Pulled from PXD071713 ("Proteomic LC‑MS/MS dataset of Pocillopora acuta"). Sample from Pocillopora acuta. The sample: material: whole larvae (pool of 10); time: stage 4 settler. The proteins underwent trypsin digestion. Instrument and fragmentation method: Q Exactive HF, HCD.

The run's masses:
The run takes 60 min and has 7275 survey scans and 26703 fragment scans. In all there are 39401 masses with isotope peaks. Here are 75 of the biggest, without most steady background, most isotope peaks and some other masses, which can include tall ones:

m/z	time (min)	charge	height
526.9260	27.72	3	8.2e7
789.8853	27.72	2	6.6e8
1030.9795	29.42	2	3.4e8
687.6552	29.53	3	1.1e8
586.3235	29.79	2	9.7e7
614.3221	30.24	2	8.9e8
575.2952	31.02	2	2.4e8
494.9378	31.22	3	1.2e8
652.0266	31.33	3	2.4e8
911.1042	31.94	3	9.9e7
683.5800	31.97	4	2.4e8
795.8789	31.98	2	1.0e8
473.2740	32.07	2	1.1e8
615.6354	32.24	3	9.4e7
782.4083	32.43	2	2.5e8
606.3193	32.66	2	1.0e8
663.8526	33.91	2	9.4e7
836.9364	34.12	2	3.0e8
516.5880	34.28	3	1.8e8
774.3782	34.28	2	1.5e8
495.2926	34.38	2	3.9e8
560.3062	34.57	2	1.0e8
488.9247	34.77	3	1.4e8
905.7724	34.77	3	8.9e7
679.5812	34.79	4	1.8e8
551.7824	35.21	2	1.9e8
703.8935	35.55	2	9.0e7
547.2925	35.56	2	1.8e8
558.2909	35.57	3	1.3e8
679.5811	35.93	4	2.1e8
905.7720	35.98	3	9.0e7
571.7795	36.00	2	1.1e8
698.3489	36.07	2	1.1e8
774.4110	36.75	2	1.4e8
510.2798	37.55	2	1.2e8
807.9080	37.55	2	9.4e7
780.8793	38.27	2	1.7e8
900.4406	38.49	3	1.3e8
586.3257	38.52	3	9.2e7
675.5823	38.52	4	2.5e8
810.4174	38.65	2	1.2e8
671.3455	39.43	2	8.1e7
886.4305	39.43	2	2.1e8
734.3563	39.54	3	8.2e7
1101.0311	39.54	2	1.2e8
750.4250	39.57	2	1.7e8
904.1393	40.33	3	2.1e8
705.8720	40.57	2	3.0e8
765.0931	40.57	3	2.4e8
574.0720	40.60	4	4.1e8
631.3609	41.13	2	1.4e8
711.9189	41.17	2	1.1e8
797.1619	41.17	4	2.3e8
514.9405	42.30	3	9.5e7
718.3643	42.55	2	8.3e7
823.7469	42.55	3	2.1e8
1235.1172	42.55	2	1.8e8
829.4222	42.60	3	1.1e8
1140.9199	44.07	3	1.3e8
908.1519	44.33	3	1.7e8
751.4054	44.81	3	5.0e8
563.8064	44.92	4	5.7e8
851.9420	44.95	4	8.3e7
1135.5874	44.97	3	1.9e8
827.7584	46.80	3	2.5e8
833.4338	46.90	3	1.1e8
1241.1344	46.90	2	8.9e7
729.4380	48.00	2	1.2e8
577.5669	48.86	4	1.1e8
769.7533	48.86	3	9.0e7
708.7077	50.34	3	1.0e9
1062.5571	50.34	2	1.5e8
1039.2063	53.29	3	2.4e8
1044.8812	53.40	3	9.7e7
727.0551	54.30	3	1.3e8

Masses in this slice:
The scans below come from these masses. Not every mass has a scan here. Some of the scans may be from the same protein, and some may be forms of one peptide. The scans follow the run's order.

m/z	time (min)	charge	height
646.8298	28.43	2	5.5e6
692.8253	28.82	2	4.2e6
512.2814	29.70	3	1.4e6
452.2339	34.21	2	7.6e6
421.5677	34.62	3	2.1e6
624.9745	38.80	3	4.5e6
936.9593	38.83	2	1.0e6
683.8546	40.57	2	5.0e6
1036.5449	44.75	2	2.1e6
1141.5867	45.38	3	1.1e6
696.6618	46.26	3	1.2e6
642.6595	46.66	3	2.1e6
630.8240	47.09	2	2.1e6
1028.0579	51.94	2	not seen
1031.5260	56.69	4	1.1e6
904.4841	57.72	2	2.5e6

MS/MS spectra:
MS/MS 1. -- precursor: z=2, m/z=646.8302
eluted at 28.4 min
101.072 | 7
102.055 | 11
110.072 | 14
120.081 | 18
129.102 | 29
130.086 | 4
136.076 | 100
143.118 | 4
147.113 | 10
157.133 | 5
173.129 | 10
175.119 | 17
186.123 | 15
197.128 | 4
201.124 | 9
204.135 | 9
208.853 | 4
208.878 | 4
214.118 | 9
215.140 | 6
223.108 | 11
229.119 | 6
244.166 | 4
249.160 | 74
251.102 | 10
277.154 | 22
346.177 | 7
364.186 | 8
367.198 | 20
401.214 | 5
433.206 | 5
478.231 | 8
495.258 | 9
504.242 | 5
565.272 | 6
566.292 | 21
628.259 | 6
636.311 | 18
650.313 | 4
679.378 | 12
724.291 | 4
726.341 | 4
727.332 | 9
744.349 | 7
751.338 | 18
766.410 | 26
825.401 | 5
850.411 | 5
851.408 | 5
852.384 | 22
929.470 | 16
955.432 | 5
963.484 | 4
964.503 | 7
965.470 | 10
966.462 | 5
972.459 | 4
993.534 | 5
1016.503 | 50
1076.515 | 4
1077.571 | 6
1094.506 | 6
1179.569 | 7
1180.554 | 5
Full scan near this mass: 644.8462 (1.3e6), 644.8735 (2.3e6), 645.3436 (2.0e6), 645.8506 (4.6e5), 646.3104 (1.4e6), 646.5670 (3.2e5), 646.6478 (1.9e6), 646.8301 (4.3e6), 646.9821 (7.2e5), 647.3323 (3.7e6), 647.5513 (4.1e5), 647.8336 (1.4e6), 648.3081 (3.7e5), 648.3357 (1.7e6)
Peak assignments: Q immonium (101.072) | y1-H2O (129.102) | y1-NH3 (130.086) | Y immonium (136.076) | y1 (147.113) | int SL-CO (173.129) | y2-H2O (186.123) | int SL (201.124) | y2 (204.135) | int YS-CO (223.108) | a2 (249.160) | int YS (251.102) | b2 (277.154) | b3-H2O (346.177) | b3 (364.186) | y3 (367.198) | y4-NH3 (478.231) | y4 (495.258) | y5 (566.292) | y6 (679.378) | y7 (766.410) | y8 (929.470) | y9 (1016.503) | y10 (1179.569)
Sequences that fit:
- LYSYSLAQYGK: 99%
Source protein: Rab GDP dissociation inhibitor (pdam_00014019, A0A3M6V078, Pocillopora damicornis)

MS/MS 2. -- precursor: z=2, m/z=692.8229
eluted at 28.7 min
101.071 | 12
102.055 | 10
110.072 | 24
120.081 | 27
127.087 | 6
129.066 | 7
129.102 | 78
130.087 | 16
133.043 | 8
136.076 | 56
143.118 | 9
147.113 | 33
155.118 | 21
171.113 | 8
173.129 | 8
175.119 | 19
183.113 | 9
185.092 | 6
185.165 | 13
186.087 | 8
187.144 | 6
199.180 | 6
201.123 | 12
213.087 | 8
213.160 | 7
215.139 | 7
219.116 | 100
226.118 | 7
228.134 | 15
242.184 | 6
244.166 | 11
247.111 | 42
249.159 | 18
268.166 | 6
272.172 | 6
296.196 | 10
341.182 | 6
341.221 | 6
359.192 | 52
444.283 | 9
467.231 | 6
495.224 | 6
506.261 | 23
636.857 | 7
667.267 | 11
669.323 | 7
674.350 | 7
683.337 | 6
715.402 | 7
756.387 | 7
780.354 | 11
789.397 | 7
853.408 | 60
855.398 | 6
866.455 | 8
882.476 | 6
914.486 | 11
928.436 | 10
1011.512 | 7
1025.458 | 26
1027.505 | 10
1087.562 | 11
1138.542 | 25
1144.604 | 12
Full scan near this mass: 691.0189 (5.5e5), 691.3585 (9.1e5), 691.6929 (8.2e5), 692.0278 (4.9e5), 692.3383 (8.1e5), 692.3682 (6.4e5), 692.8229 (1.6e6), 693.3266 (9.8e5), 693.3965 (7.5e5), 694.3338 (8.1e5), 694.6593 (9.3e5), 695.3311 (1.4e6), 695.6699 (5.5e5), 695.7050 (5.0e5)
Peak assignments: F immonium (120.081) | y1-H2O (129.102) | y1-NH3 (130.087) | Y immonium (136.076) | int IG-CO (143.118) | y1 (147.113) | int IG (171.113) | b2-CH4SO (183.113) | int PS (185.092) | int VI-CO (185.165) | int DP (213.087) | int VI (213.160) | a2 (219.116) | b2 (247.111) | b3-CH4SO (296.196) | y3-H2O (341.182) | y3 (359.192) | int PSYF (495.224) | y4 (506.261) | y5 (669.323) | y7 (853.408) | y9 (1025.458) | y10 (1138.542)
Sequences that fit:
- M[+15.9949]VIGDPSYFPDK: 90%
Source protein: Rab GDP dissociation inhibitor (pdam_00014019, A0A3M6V078, Pocillopora damicornis)

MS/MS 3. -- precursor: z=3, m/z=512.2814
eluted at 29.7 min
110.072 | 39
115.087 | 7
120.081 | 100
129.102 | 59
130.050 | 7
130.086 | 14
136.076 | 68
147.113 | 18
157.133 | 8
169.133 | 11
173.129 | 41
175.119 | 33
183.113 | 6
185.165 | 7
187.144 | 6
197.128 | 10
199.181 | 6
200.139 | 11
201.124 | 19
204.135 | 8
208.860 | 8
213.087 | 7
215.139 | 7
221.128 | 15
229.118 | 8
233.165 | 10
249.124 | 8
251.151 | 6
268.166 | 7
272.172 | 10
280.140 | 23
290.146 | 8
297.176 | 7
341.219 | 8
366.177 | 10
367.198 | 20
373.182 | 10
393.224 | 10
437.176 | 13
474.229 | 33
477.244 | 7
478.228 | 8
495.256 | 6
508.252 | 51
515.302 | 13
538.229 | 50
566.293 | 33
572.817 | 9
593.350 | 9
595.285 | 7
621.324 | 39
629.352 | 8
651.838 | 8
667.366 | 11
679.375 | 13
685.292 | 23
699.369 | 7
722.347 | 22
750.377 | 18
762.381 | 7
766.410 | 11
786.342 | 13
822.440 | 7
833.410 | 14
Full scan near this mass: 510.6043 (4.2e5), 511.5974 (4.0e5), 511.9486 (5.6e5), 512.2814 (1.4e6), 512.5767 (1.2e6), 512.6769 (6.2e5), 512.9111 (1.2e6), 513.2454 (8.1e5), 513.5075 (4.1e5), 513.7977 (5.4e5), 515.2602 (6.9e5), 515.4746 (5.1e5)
Peak assignments: y1-H2O (129.102) | y1-NH3 (130.086) | Y immonium (136.076) | y1 (147.113) | b3-H2O++ (169.133) | y2 (204.135) | y3 (367.198) | y4-H2O (477.244) | y4-NH3 (478.228) | y4 (495.256) | y5 (566.293) | y6 (679.375) | y7 (766.410)
Sequences that fit:
- IKLYSYSLAQYGK as its M+1 isotope: 99%
Source protein: Rab GDP dissociation inhibitor (pdam_00014019, A0A3M6V078, Pocillopora damicornis)

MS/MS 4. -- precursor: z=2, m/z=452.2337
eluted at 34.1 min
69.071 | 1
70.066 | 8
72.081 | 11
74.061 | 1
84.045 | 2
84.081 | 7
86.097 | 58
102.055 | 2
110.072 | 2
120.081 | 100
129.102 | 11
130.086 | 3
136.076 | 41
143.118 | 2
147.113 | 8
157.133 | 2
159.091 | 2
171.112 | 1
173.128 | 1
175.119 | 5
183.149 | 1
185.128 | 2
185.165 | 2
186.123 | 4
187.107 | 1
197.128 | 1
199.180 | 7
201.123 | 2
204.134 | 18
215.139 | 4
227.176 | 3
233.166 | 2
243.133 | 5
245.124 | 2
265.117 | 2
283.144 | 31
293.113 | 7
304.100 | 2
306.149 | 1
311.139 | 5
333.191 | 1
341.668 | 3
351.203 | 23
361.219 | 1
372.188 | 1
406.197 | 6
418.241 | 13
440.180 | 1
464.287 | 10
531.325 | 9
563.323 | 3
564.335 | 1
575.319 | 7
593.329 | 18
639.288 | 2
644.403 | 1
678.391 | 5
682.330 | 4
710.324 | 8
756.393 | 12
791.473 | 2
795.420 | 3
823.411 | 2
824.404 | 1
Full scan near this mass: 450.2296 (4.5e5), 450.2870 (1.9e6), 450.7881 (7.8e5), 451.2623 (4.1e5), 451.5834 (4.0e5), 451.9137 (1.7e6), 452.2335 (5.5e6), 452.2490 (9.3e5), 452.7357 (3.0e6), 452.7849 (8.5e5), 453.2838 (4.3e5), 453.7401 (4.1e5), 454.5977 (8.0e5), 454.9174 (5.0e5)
Peak assignments: E-H2O immonium (84.045) | K-NH3 immonium (84.081) | L/I immonium (86.097) | E immonium (102.055) | F immonium (120.081) | y1-H2O (129.102) | y1-NH3 (130.086) | Y immonium (136.076) | y1 (147.113) | y2-H2O (186.123) | y2-NH3 (187.107) | y2 (204.134) | int EL-CO (215.139) | int EL (243.133) | int YE-CO (265.117) | a2 (283.144) | int YE (293.113) | b2 (311.139) | y3-H2O (333.191) | y3 (351.203) | int YEL (406.197) | b3 (440.180) | y4 (464.287) | y5-H2O (575.319) | y5 (593.329) | b5-H2O (682.330) | y6 (756.393)
Sequences that fit:
- FYELFGK: 99%
Source protein: Rab GDP dissociation inhibitor (pdam_00014019, A0A3M6V078, Pocillopora damicornis)

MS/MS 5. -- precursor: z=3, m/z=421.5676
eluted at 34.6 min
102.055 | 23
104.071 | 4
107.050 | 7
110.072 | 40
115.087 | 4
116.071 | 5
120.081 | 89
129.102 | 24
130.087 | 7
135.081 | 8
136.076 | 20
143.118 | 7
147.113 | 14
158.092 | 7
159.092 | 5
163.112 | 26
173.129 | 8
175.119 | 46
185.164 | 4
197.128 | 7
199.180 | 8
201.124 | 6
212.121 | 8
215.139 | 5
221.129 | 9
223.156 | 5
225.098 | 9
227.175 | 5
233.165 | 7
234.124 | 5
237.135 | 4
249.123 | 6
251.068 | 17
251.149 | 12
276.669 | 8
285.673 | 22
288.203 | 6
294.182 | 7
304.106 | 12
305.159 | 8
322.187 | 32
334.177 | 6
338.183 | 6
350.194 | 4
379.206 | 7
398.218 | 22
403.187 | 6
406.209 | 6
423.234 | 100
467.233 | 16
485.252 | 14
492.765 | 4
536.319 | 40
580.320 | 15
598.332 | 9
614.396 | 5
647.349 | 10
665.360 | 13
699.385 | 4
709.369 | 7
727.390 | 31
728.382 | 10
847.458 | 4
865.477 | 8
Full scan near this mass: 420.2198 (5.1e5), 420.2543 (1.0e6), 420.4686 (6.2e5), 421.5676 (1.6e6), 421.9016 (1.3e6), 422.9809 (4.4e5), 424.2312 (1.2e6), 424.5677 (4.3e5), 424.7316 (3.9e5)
Peak assignments: E immonium (102.055) | H immonium (110.072) | F immonium (120.081) | y1-NH3 (158.092) | int SL-CO (173.129) | y1 (175.119) | int IT-H2O (197.128) | int SL (201.124) | y3++ (212.121) | int IT (215.139) | int TF-CO (221.129) | int LH-CO (223.156) | int HS (225.098) | a2 (233.165) | b4-H2O++ (234.124) | int TF (249.123) | int LH (251.149) | y2-NH3 (305.159) | y2 (322.187) | int LHS (338.183) | b3 (398.218) | y3-NH3 (406.209) | y3 (423.234) | b4 (485.252) | y8-H2O++ (492.765) | y4 (536.319) | b5-H2O (580.320) | b5 (598.332) | y5-H2O (647.349) | y5 (665.360) | b6-H2O (709.369) | y7-H2O (847.458) | y7 (865.477)
Sequences that fit:
- FLHSLEITFR: 99%
Source protein: ATP-binding cassette sub-family E member 1 (pdam_00008682, A0A3M6TFV3, Pocillopora damicornis)

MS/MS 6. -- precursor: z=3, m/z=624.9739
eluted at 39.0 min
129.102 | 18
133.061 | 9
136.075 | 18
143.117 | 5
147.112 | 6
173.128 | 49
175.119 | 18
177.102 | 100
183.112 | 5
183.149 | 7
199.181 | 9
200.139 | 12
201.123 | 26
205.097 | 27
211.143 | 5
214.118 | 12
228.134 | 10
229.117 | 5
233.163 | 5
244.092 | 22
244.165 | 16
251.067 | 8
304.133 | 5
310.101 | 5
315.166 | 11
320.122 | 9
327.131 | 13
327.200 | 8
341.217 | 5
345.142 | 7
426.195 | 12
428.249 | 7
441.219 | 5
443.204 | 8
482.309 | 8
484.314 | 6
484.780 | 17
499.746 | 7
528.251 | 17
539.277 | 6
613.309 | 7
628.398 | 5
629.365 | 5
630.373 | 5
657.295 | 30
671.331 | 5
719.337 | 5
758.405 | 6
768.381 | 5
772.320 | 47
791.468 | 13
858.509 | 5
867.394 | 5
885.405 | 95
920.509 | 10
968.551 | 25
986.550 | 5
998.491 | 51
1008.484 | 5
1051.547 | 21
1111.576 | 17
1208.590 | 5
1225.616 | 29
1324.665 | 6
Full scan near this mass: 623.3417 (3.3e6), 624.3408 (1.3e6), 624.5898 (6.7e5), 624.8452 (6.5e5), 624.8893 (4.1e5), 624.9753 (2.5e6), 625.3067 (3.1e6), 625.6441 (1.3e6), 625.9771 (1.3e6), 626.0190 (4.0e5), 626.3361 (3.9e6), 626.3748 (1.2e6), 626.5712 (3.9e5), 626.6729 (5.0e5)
Peak assignments: int TV-CO (173.128) | y1 (175.119) | a2 (177.102) | int TV-H2O (183.112) | int NL-CO (200.139) | int TV (201.123) | b2 (205.097) | int VN (214.118) | int NL (228.134) | int LD (229.117) | int DQ (244.092) | int TVN (315.166) | b3 (320.122) | int DQT-H2O (327.131) | int VNL (327.200) | int NLI (341.217) | int DQT (345.142) | int TVNL (428.249) | y3 (441.219) | y7++ (443.204) | y8++ (499.746) | y4 (528.251) | y10++ (613.309) | y5 (657.295) | y13-H2O++ (768.381) | y6 (772.320) | y7-H2O (867.394) | y7 (885.405) | y8 (998.491) | y9 (1111.576) | y10-NH3 (1208.590) | y10 (1225.616) | y11 (1324.665)
Sequences that fit:
- GFDQTVNLILDESHER: 99%
Source protein: U6 snRNA-associated Sm-like protein LSm8 (LSM8, A0A3M6UVH5, Pocillopora damicornis)

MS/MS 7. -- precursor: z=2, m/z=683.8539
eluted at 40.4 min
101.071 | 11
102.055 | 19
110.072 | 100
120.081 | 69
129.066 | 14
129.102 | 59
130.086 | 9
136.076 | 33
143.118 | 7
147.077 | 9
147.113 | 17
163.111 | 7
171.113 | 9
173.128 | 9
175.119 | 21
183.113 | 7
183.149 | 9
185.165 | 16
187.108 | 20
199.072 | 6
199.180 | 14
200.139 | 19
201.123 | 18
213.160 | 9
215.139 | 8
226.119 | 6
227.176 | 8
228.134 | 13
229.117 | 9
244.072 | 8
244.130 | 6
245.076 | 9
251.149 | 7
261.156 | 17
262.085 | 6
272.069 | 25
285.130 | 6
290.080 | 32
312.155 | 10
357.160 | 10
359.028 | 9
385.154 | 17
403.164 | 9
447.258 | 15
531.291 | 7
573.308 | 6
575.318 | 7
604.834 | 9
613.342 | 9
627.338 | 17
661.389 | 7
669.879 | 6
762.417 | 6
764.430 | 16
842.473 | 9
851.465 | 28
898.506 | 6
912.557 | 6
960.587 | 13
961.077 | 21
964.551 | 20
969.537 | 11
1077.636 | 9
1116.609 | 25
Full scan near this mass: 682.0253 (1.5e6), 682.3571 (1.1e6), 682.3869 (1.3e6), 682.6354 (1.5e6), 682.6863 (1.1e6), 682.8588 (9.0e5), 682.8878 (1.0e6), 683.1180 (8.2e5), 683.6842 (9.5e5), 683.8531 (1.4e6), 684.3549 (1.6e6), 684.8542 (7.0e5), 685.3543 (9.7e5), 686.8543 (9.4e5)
Peak assignments: a1 (102.055) | F immonium (120.081) | y1-H2O (129.102) | y1-NH3 (130.086) | y1 (147.113) | y2-NH3 (244.130) | y2 (261.156) | a2 (262.085) | b2-H2O (272.069) | b2 (290.080) | b3-H2O (385.154) | b3 (403.164) | y4 (447.258) | y7 (764.430) | y8 (851.465) | y9 (964.551) | y10 (1077.636)
Sequences that fit:
- EC[+57.0215]ILSGFLSVNK: 99%
Source protein: Rab GDP dissociation inhibitor (pdam_00014019, A0A3M6V078, Pocillopora damicornis)

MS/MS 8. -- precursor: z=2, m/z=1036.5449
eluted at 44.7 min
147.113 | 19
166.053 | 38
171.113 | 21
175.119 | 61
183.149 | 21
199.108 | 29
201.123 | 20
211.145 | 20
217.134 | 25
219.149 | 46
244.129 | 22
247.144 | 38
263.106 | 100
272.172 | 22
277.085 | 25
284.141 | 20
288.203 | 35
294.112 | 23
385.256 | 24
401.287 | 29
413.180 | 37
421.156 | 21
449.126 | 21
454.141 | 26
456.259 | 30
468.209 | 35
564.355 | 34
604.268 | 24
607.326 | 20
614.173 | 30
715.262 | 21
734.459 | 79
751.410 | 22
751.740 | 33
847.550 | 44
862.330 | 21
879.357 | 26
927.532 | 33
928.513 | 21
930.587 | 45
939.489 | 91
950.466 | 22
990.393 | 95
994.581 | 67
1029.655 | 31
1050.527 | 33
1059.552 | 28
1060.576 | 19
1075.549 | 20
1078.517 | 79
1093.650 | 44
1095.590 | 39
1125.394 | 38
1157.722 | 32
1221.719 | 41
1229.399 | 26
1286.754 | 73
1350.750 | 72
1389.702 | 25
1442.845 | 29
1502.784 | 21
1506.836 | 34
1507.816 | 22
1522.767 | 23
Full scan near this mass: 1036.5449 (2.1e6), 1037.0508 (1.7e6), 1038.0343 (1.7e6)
Peak assignments: y1 (175.119) | a2 (219.149) | int SGV (244.129) | b2 (247.144) | y2 (288.203) | y3 (401.287) | y4 (564.355) | b7-H2O (604.268) | y6 (734.459) | y7 (847.550) | y8-CH4SO (930.587) | y8 (994.581) | y9-CH4SO (1029.655) | y9 (1093.650) | y10 (1221.719) | y11-CH4SO (1286.754) | y11 (1350.750) | y13-CH4SO (1442.845) | y13 (1506.836)
Sequences that fit:
- VFSSGSGVEQVM[+15.9949]LGLYIIR as its M+1 isotope: 99%
Source protein: U6 snRNA-associated Sm-like protein LSm8 (LSM8, A0A3M6UVH5, Pocillopora damicornis)

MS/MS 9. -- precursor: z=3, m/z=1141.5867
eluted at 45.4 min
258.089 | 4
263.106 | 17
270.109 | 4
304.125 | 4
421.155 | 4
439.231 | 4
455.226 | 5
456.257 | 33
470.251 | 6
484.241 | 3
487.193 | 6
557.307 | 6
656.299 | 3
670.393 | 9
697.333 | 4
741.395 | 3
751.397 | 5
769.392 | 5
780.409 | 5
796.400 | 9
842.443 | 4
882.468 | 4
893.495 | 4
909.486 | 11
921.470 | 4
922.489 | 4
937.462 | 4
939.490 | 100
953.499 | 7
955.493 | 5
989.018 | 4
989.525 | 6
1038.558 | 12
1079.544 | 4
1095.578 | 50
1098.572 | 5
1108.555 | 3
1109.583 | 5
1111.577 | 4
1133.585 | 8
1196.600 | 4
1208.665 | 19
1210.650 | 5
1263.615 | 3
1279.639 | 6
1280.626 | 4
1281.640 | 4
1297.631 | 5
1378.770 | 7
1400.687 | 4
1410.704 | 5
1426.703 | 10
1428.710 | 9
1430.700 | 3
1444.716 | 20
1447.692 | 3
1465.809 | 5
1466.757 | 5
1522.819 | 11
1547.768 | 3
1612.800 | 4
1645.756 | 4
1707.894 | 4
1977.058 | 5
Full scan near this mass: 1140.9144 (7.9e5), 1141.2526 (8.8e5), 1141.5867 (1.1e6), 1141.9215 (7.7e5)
Peak assignments: no ion series assigned
Sequences that fit: none found

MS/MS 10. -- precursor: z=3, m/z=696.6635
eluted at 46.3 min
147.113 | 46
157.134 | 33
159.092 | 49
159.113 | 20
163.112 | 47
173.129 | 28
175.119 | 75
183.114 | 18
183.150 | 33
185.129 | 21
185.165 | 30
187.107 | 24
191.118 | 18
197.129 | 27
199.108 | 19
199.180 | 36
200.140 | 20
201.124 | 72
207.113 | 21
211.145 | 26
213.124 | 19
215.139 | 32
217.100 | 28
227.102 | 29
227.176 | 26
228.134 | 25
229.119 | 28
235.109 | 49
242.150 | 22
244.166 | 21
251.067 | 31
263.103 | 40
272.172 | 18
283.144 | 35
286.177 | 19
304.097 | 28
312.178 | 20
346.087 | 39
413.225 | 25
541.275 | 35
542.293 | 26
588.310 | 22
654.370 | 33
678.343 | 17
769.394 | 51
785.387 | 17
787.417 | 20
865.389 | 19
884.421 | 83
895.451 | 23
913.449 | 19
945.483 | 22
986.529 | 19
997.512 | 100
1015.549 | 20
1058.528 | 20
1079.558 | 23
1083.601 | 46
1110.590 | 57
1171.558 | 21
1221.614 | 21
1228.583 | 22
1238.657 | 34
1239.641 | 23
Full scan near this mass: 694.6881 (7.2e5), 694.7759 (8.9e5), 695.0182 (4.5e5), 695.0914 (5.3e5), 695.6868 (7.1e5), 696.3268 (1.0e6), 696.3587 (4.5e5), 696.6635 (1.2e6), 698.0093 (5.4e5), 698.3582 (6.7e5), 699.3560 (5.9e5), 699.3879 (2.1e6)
Peak assignments: y1 (175.119) | y3++ (207.113) | a2 (235.109) | b2 (263.103) | y2 (312.178) | int DDD (346.087) | y3 (413.225) | y5 (654.370) | y6 (769.394) | y7 (884.421) | y8 (997.512) | y9 (1110.590) | y10-NH3 (1221.614) | y10 (1238.657)
Sequences that fit:
- FDDDDLQQLLDDIQTHR as its M+1 isotope: 99%
Source protein: RNA polymerase Rpb4/RPC9 core domain-containing protein (pdam_00025319, A0A3M6TMY7, Pocillopora damicornis)

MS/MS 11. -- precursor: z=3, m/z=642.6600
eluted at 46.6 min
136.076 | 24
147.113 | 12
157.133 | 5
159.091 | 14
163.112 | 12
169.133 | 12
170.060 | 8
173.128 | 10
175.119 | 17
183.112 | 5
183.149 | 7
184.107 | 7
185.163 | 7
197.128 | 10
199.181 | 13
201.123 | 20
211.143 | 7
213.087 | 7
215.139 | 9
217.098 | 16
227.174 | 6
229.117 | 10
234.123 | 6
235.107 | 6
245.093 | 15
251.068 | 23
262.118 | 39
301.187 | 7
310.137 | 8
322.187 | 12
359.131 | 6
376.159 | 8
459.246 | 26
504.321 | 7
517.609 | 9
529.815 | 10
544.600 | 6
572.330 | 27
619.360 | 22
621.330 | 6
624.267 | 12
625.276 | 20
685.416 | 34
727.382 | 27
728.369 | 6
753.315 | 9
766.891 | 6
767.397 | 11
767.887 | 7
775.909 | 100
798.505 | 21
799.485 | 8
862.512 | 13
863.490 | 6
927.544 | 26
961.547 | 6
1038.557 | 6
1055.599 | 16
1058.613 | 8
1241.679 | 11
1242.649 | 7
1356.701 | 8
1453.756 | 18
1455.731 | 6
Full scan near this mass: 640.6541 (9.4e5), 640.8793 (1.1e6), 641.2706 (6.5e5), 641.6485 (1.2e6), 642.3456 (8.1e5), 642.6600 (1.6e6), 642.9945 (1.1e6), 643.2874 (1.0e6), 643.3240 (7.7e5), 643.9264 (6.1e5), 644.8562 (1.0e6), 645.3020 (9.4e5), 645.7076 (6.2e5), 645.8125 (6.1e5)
Peak assignments: W immonium (159.091) | y1 (175.119) | int IL-CO (199.181) | int PD (213.087) | int IL (227.174) | a2 (234.123) | b2-NH3 (245.093) | b2 (262.118) | int PPD (310.137) | y2 (322.187) | b3-NH3 (359.131) | b3 (376.159) | y3 (459.246) | y12+++ (517.609) | y4 (572.330) | y5 (685.416) | y11++ (727.382) | int PPDWQE (753.315) | y12-NH3++ (767.397) | y12++ (775.909) | y6 (798.505) | y7 (927.544) | y8 (1055.599) | y9 (1241.679) | y10 (1356.701) | y11 (1453.756)
Sequences that fit:
- FNNPPDWQEILLHFR: 99%
Source protein: ATP-binding cassette sub-family E member 1 (pdam_00008682, A0A3M6TFV3, Pocillopora damicornis)

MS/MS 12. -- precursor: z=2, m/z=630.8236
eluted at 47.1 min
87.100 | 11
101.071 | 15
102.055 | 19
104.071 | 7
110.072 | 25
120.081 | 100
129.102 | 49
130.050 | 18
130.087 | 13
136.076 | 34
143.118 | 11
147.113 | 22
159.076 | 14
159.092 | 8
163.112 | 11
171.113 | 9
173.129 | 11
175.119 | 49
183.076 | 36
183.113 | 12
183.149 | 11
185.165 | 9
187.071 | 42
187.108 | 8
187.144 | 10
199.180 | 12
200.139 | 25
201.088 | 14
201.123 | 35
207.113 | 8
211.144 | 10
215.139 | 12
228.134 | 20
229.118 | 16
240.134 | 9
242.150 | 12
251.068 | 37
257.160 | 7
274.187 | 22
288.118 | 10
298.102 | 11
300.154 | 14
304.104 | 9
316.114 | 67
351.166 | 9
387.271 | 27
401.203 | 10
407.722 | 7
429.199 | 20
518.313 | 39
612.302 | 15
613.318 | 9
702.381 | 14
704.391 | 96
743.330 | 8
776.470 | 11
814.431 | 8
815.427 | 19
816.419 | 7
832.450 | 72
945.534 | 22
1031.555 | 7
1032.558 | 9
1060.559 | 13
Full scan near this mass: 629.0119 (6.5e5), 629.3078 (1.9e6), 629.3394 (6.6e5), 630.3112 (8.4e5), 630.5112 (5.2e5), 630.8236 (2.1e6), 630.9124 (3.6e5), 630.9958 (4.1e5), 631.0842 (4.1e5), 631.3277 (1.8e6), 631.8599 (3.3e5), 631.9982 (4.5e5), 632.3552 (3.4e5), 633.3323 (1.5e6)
Peak assignments: Q immonium (101.071) | a1 (102.055) | b1 (130.050) | int AD-CO (159.076) | W immonium (159.092) | y1 (175.119) | b2-H2O (183.076) | int AD (187.071) | b2 (201.088) | int DL-CO (201.123) | int DL (229.118) | int LQ (242.150) | y2-NH3 (257.160) | y2 (274.187) | a3 (288.118) | b3-H2O (298.102) | int ADL (300.154) | b3 (316.114) | y3 (387.271) | a4 (401.203) | b4 (429.199) | y4 (518.313) | y5 (704.391) | b6 (743.330) | y6-NH3 (815.427) | y6 (832.450) | y7 (945.534) | y8 (1060.559)
Sequences that fit:
- [+42.0106]-SADLQWMIVR: 99%
Source protein: Large ribosomal subunit protein eL28 (pdam_00017410, A0A3M6V506, Pocillopora damicornis)

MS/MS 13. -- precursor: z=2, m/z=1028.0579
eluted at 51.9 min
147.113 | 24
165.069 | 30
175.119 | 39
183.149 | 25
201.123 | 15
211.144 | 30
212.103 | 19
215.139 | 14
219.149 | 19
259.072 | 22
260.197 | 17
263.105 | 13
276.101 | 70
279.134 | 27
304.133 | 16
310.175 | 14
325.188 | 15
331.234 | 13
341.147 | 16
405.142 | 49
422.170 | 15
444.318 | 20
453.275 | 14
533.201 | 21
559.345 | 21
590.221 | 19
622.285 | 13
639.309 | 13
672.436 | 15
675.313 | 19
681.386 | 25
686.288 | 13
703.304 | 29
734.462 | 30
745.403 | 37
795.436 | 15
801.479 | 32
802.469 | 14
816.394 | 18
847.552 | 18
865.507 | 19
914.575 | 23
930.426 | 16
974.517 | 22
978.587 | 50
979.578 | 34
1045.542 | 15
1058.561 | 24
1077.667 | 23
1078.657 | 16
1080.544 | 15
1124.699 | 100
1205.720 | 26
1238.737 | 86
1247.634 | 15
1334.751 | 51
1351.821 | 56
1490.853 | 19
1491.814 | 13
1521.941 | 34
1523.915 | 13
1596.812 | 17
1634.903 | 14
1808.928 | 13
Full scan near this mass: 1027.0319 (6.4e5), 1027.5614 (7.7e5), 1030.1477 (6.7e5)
Peak assignments: y1 (175.119) | a2 (219.149) | b7 (622.285) | y6 (734.462) | y7 (847.552) | y8 (978.587) | y9 (1077.667) | y10 (1205.720) | y11 (1334.751) | y13 (1490.853) | y15 (1634.903) | y17 (1808.928)
Sequences that fit:
- VFSSGSGVEQVMLGLYIIR: 90%
Source protein: U6 snRNA-associated Sm-like protein LSm8 (LSM8, A0A3M6UVH5, Pocillopora damicornis)
Probable co-eluting peptide: M[+15.9949]QEQGLINPIIEIDLAIK, charge 2, m/z 1027.56; its peaks: y1 (147.113) | y2 (260.197) | b2 (276.101) | y3 (331.234) | y4 (444.318) | y5 (559.345) | y6 (672.436) | y7 (801.479) | b7 (816.394) | y10 (1124.699) | y11 (1238.737) | y12 (1351.821) | y14 (1521.941)

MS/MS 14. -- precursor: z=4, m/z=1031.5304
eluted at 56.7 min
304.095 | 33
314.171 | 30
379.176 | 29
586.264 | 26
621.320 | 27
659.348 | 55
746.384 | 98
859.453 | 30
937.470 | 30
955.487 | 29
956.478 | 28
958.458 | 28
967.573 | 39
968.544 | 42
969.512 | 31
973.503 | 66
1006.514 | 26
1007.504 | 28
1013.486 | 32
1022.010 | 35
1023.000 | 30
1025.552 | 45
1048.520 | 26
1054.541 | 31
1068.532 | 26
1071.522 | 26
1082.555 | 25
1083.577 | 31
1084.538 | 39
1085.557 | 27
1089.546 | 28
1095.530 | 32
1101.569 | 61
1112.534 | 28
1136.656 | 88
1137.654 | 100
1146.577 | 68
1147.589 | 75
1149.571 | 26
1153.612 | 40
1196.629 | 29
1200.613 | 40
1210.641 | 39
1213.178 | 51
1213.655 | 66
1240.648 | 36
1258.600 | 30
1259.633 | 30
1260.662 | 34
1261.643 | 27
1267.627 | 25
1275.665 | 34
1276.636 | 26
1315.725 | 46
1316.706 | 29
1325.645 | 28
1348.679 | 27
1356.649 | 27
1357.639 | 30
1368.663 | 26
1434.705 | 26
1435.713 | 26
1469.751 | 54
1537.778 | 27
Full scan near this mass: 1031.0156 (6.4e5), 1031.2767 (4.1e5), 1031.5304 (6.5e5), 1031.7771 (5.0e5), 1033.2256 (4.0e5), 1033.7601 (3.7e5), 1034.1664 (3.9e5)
Peak assignments: b5 (586.264) | y6 (659.348) | y7 (746.384) | y8 (859.453) | y9-H2O (955.487) | y9-NH3 (956.478) | b8 (958.458) | y9 (973.503) | b9 (1071.522) | y10-NH3 (1084.538) | y10 (1101.569) | y20-NH3++ (1149.571) | b20++ (1153.612) | y11 (1200.613) | b22++ (1275.665) | b12 (1356.649) | b13 (1469.751)
Sequences that fit:
- DAYVHPQFIADVIKPLQIEQIMDQEVQNLSGGELQR as its M+1 isotope: 85%
- none of these: 15%
Source protein: ATP-binding cassette sub-family E member 1 (pdam_00008682, A0A3M6TFV3, Pocillopora damicornis)

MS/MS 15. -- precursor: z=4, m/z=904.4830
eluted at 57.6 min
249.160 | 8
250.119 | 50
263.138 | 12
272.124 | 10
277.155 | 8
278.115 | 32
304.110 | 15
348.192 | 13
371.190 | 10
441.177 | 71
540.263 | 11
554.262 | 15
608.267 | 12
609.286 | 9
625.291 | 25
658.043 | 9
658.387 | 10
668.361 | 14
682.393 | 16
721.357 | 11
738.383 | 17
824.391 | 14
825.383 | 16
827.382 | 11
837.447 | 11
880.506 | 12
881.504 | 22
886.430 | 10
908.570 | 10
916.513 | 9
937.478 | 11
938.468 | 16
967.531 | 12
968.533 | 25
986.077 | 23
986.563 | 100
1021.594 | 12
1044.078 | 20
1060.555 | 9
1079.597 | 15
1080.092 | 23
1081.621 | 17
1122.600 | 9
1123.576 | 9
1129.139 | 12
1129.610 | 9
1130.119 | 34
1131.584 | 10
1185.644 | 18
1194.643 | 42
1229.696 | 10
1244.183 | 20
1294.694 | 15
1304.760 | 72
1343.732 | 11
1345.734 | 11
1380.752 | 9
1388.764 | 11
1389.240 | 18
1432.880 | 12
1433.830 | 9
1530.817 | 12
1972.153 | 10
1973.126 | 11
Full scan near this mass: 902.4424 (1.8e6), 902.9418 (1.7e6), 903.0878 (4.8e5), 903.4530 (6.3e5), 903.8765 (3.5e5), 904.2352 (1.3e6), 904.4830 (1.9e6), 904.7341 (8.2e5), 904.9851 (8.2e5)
Peak assignments: int YI-CO (249.160) | a2 (250.119) | int YI (277.155) | b2 (278.115) | int YIA (348.192) | b3 (441.177) | b4 (554.262) | b5-NH3 (608.267) | b5 (625.291) | y18+++ (658.043) | int PEAELK (668.361) | y6 (682.393) | b6-NH3 (721.357) | b6 (738.383) | b7 (837.447) | y8 (908.570) | y18++ (986.563) | y19++ (1044.078) | y20++ (1079.597) | y20++ M+1 (1080.092) | y21++ (1130.119) | y22-H2O++ (1185.644) | y22++ (1194.643) | y23++ (1244.183) | y24++ (1294.694) | y12 (1304.760)
Sequences that fit:
- NYYIAIVSTTVETADPEAELKPALDLLGHVIEK as its M+2 isotope: 99%
Source protein: Rab GDP dissociation inhibitor (pdam_00014019, A0A3M6V078, Pocillopora damicornis)

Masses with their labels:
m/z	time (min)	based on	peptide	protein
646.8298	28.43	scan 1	LYSYSLAQYGK	Rab GDP dissociation inhibitor (A0A3M6V078)
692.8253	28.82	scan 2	M[+15.9949]VIGDPSYFPDK	Rab GDP dissociation inhibitor (A0A3M6V078)
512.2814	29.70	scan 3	IKLYSYSLAQYGK as its M+1 isotope	Rab GDP dissociation inhibitor (A0A3M6V078)
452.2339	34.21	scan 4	FYELFGK	Rab GDP dissociation inhibitor (A0A3M6V078)
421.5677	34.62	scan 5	FLHSLEITFR	ATP-binding cassette sub-family E member 1 (A0A3M6TFV3)
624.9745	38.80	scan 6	GFDQTVNLILDESHER	LSM8
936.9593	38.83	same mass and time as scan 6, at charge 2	GFDQTVNLILDESHER	LSM8
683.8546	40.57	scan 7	EC[+57.0215]ILSGFLSVNK	Rab GDP dissociation inhibitor (A0A3M6V078)
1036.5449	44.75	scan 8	VFSSGSGVEQVM[+15.9949]LGLYIIR as its M+1 isotope	LSM8
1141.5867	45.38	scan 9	unassigned	-
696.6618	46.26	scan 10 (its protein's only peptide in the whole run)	FDDDDLQQLLDDIQTHR as its M+1 isotope	RNA polymerase Rpb4/RPC9 core domain-containing protein (A0A3M6TMY7) (rests on one peptide)
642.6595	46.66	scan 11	FNNPPDWQEILLHFR	ATP-binding cassette sub-family E member 1 (A0A3M6TFV3)
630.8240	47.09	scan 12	[+42.0106]-SADLQWMIVR	Large ribosomal subunit protein eL28 (A0A3M6V506)
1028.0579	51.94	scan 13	VFSSGSGVEQVMLGLYIIR	LSM8
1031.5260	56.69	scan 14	DAYVHPQFIADVIKPLQIEQIMDQEVQNLSGGELQR as its M+1 isotope	ATP-binding cassette sub-family E member 1 (A0A3M6TFV3)
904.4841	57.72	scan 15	NYYIAIVSTTVETADPEAELKPALDLLGHVIEK as its M+2 isotope	Rab GDP dissociation inhibitor (A0A3M6V078)

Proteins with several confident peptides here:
- Scans 1, 2, 3, 4, 7 and 15: 6 peptides of Rab GDP dissociation inhibitor (pdam_00014019, A0A3M6V078, Pocillopora damicornis). These scans cover residues 16-27, 52-58, 185-197, 256-267 and 324-356 of its 421 residues.
- Scans 5, 11 and 14: 3 peptides of ATP-binding cassette sub-family E member 1 (pdam_00008682, A0A3M6TFV3, Pocillopora damicornis). These scans cover residues 144-158, 445-480 and 569-578 of its 610 residues.
- Scans 6, 8 and 13: 2 peptides of U6 snRNA-associated Sm-like protein LSm8 (LSM8, A0A3M6UVH5, Pocillopora damicornis). These scans cover residues 29-63 of its 96 residues.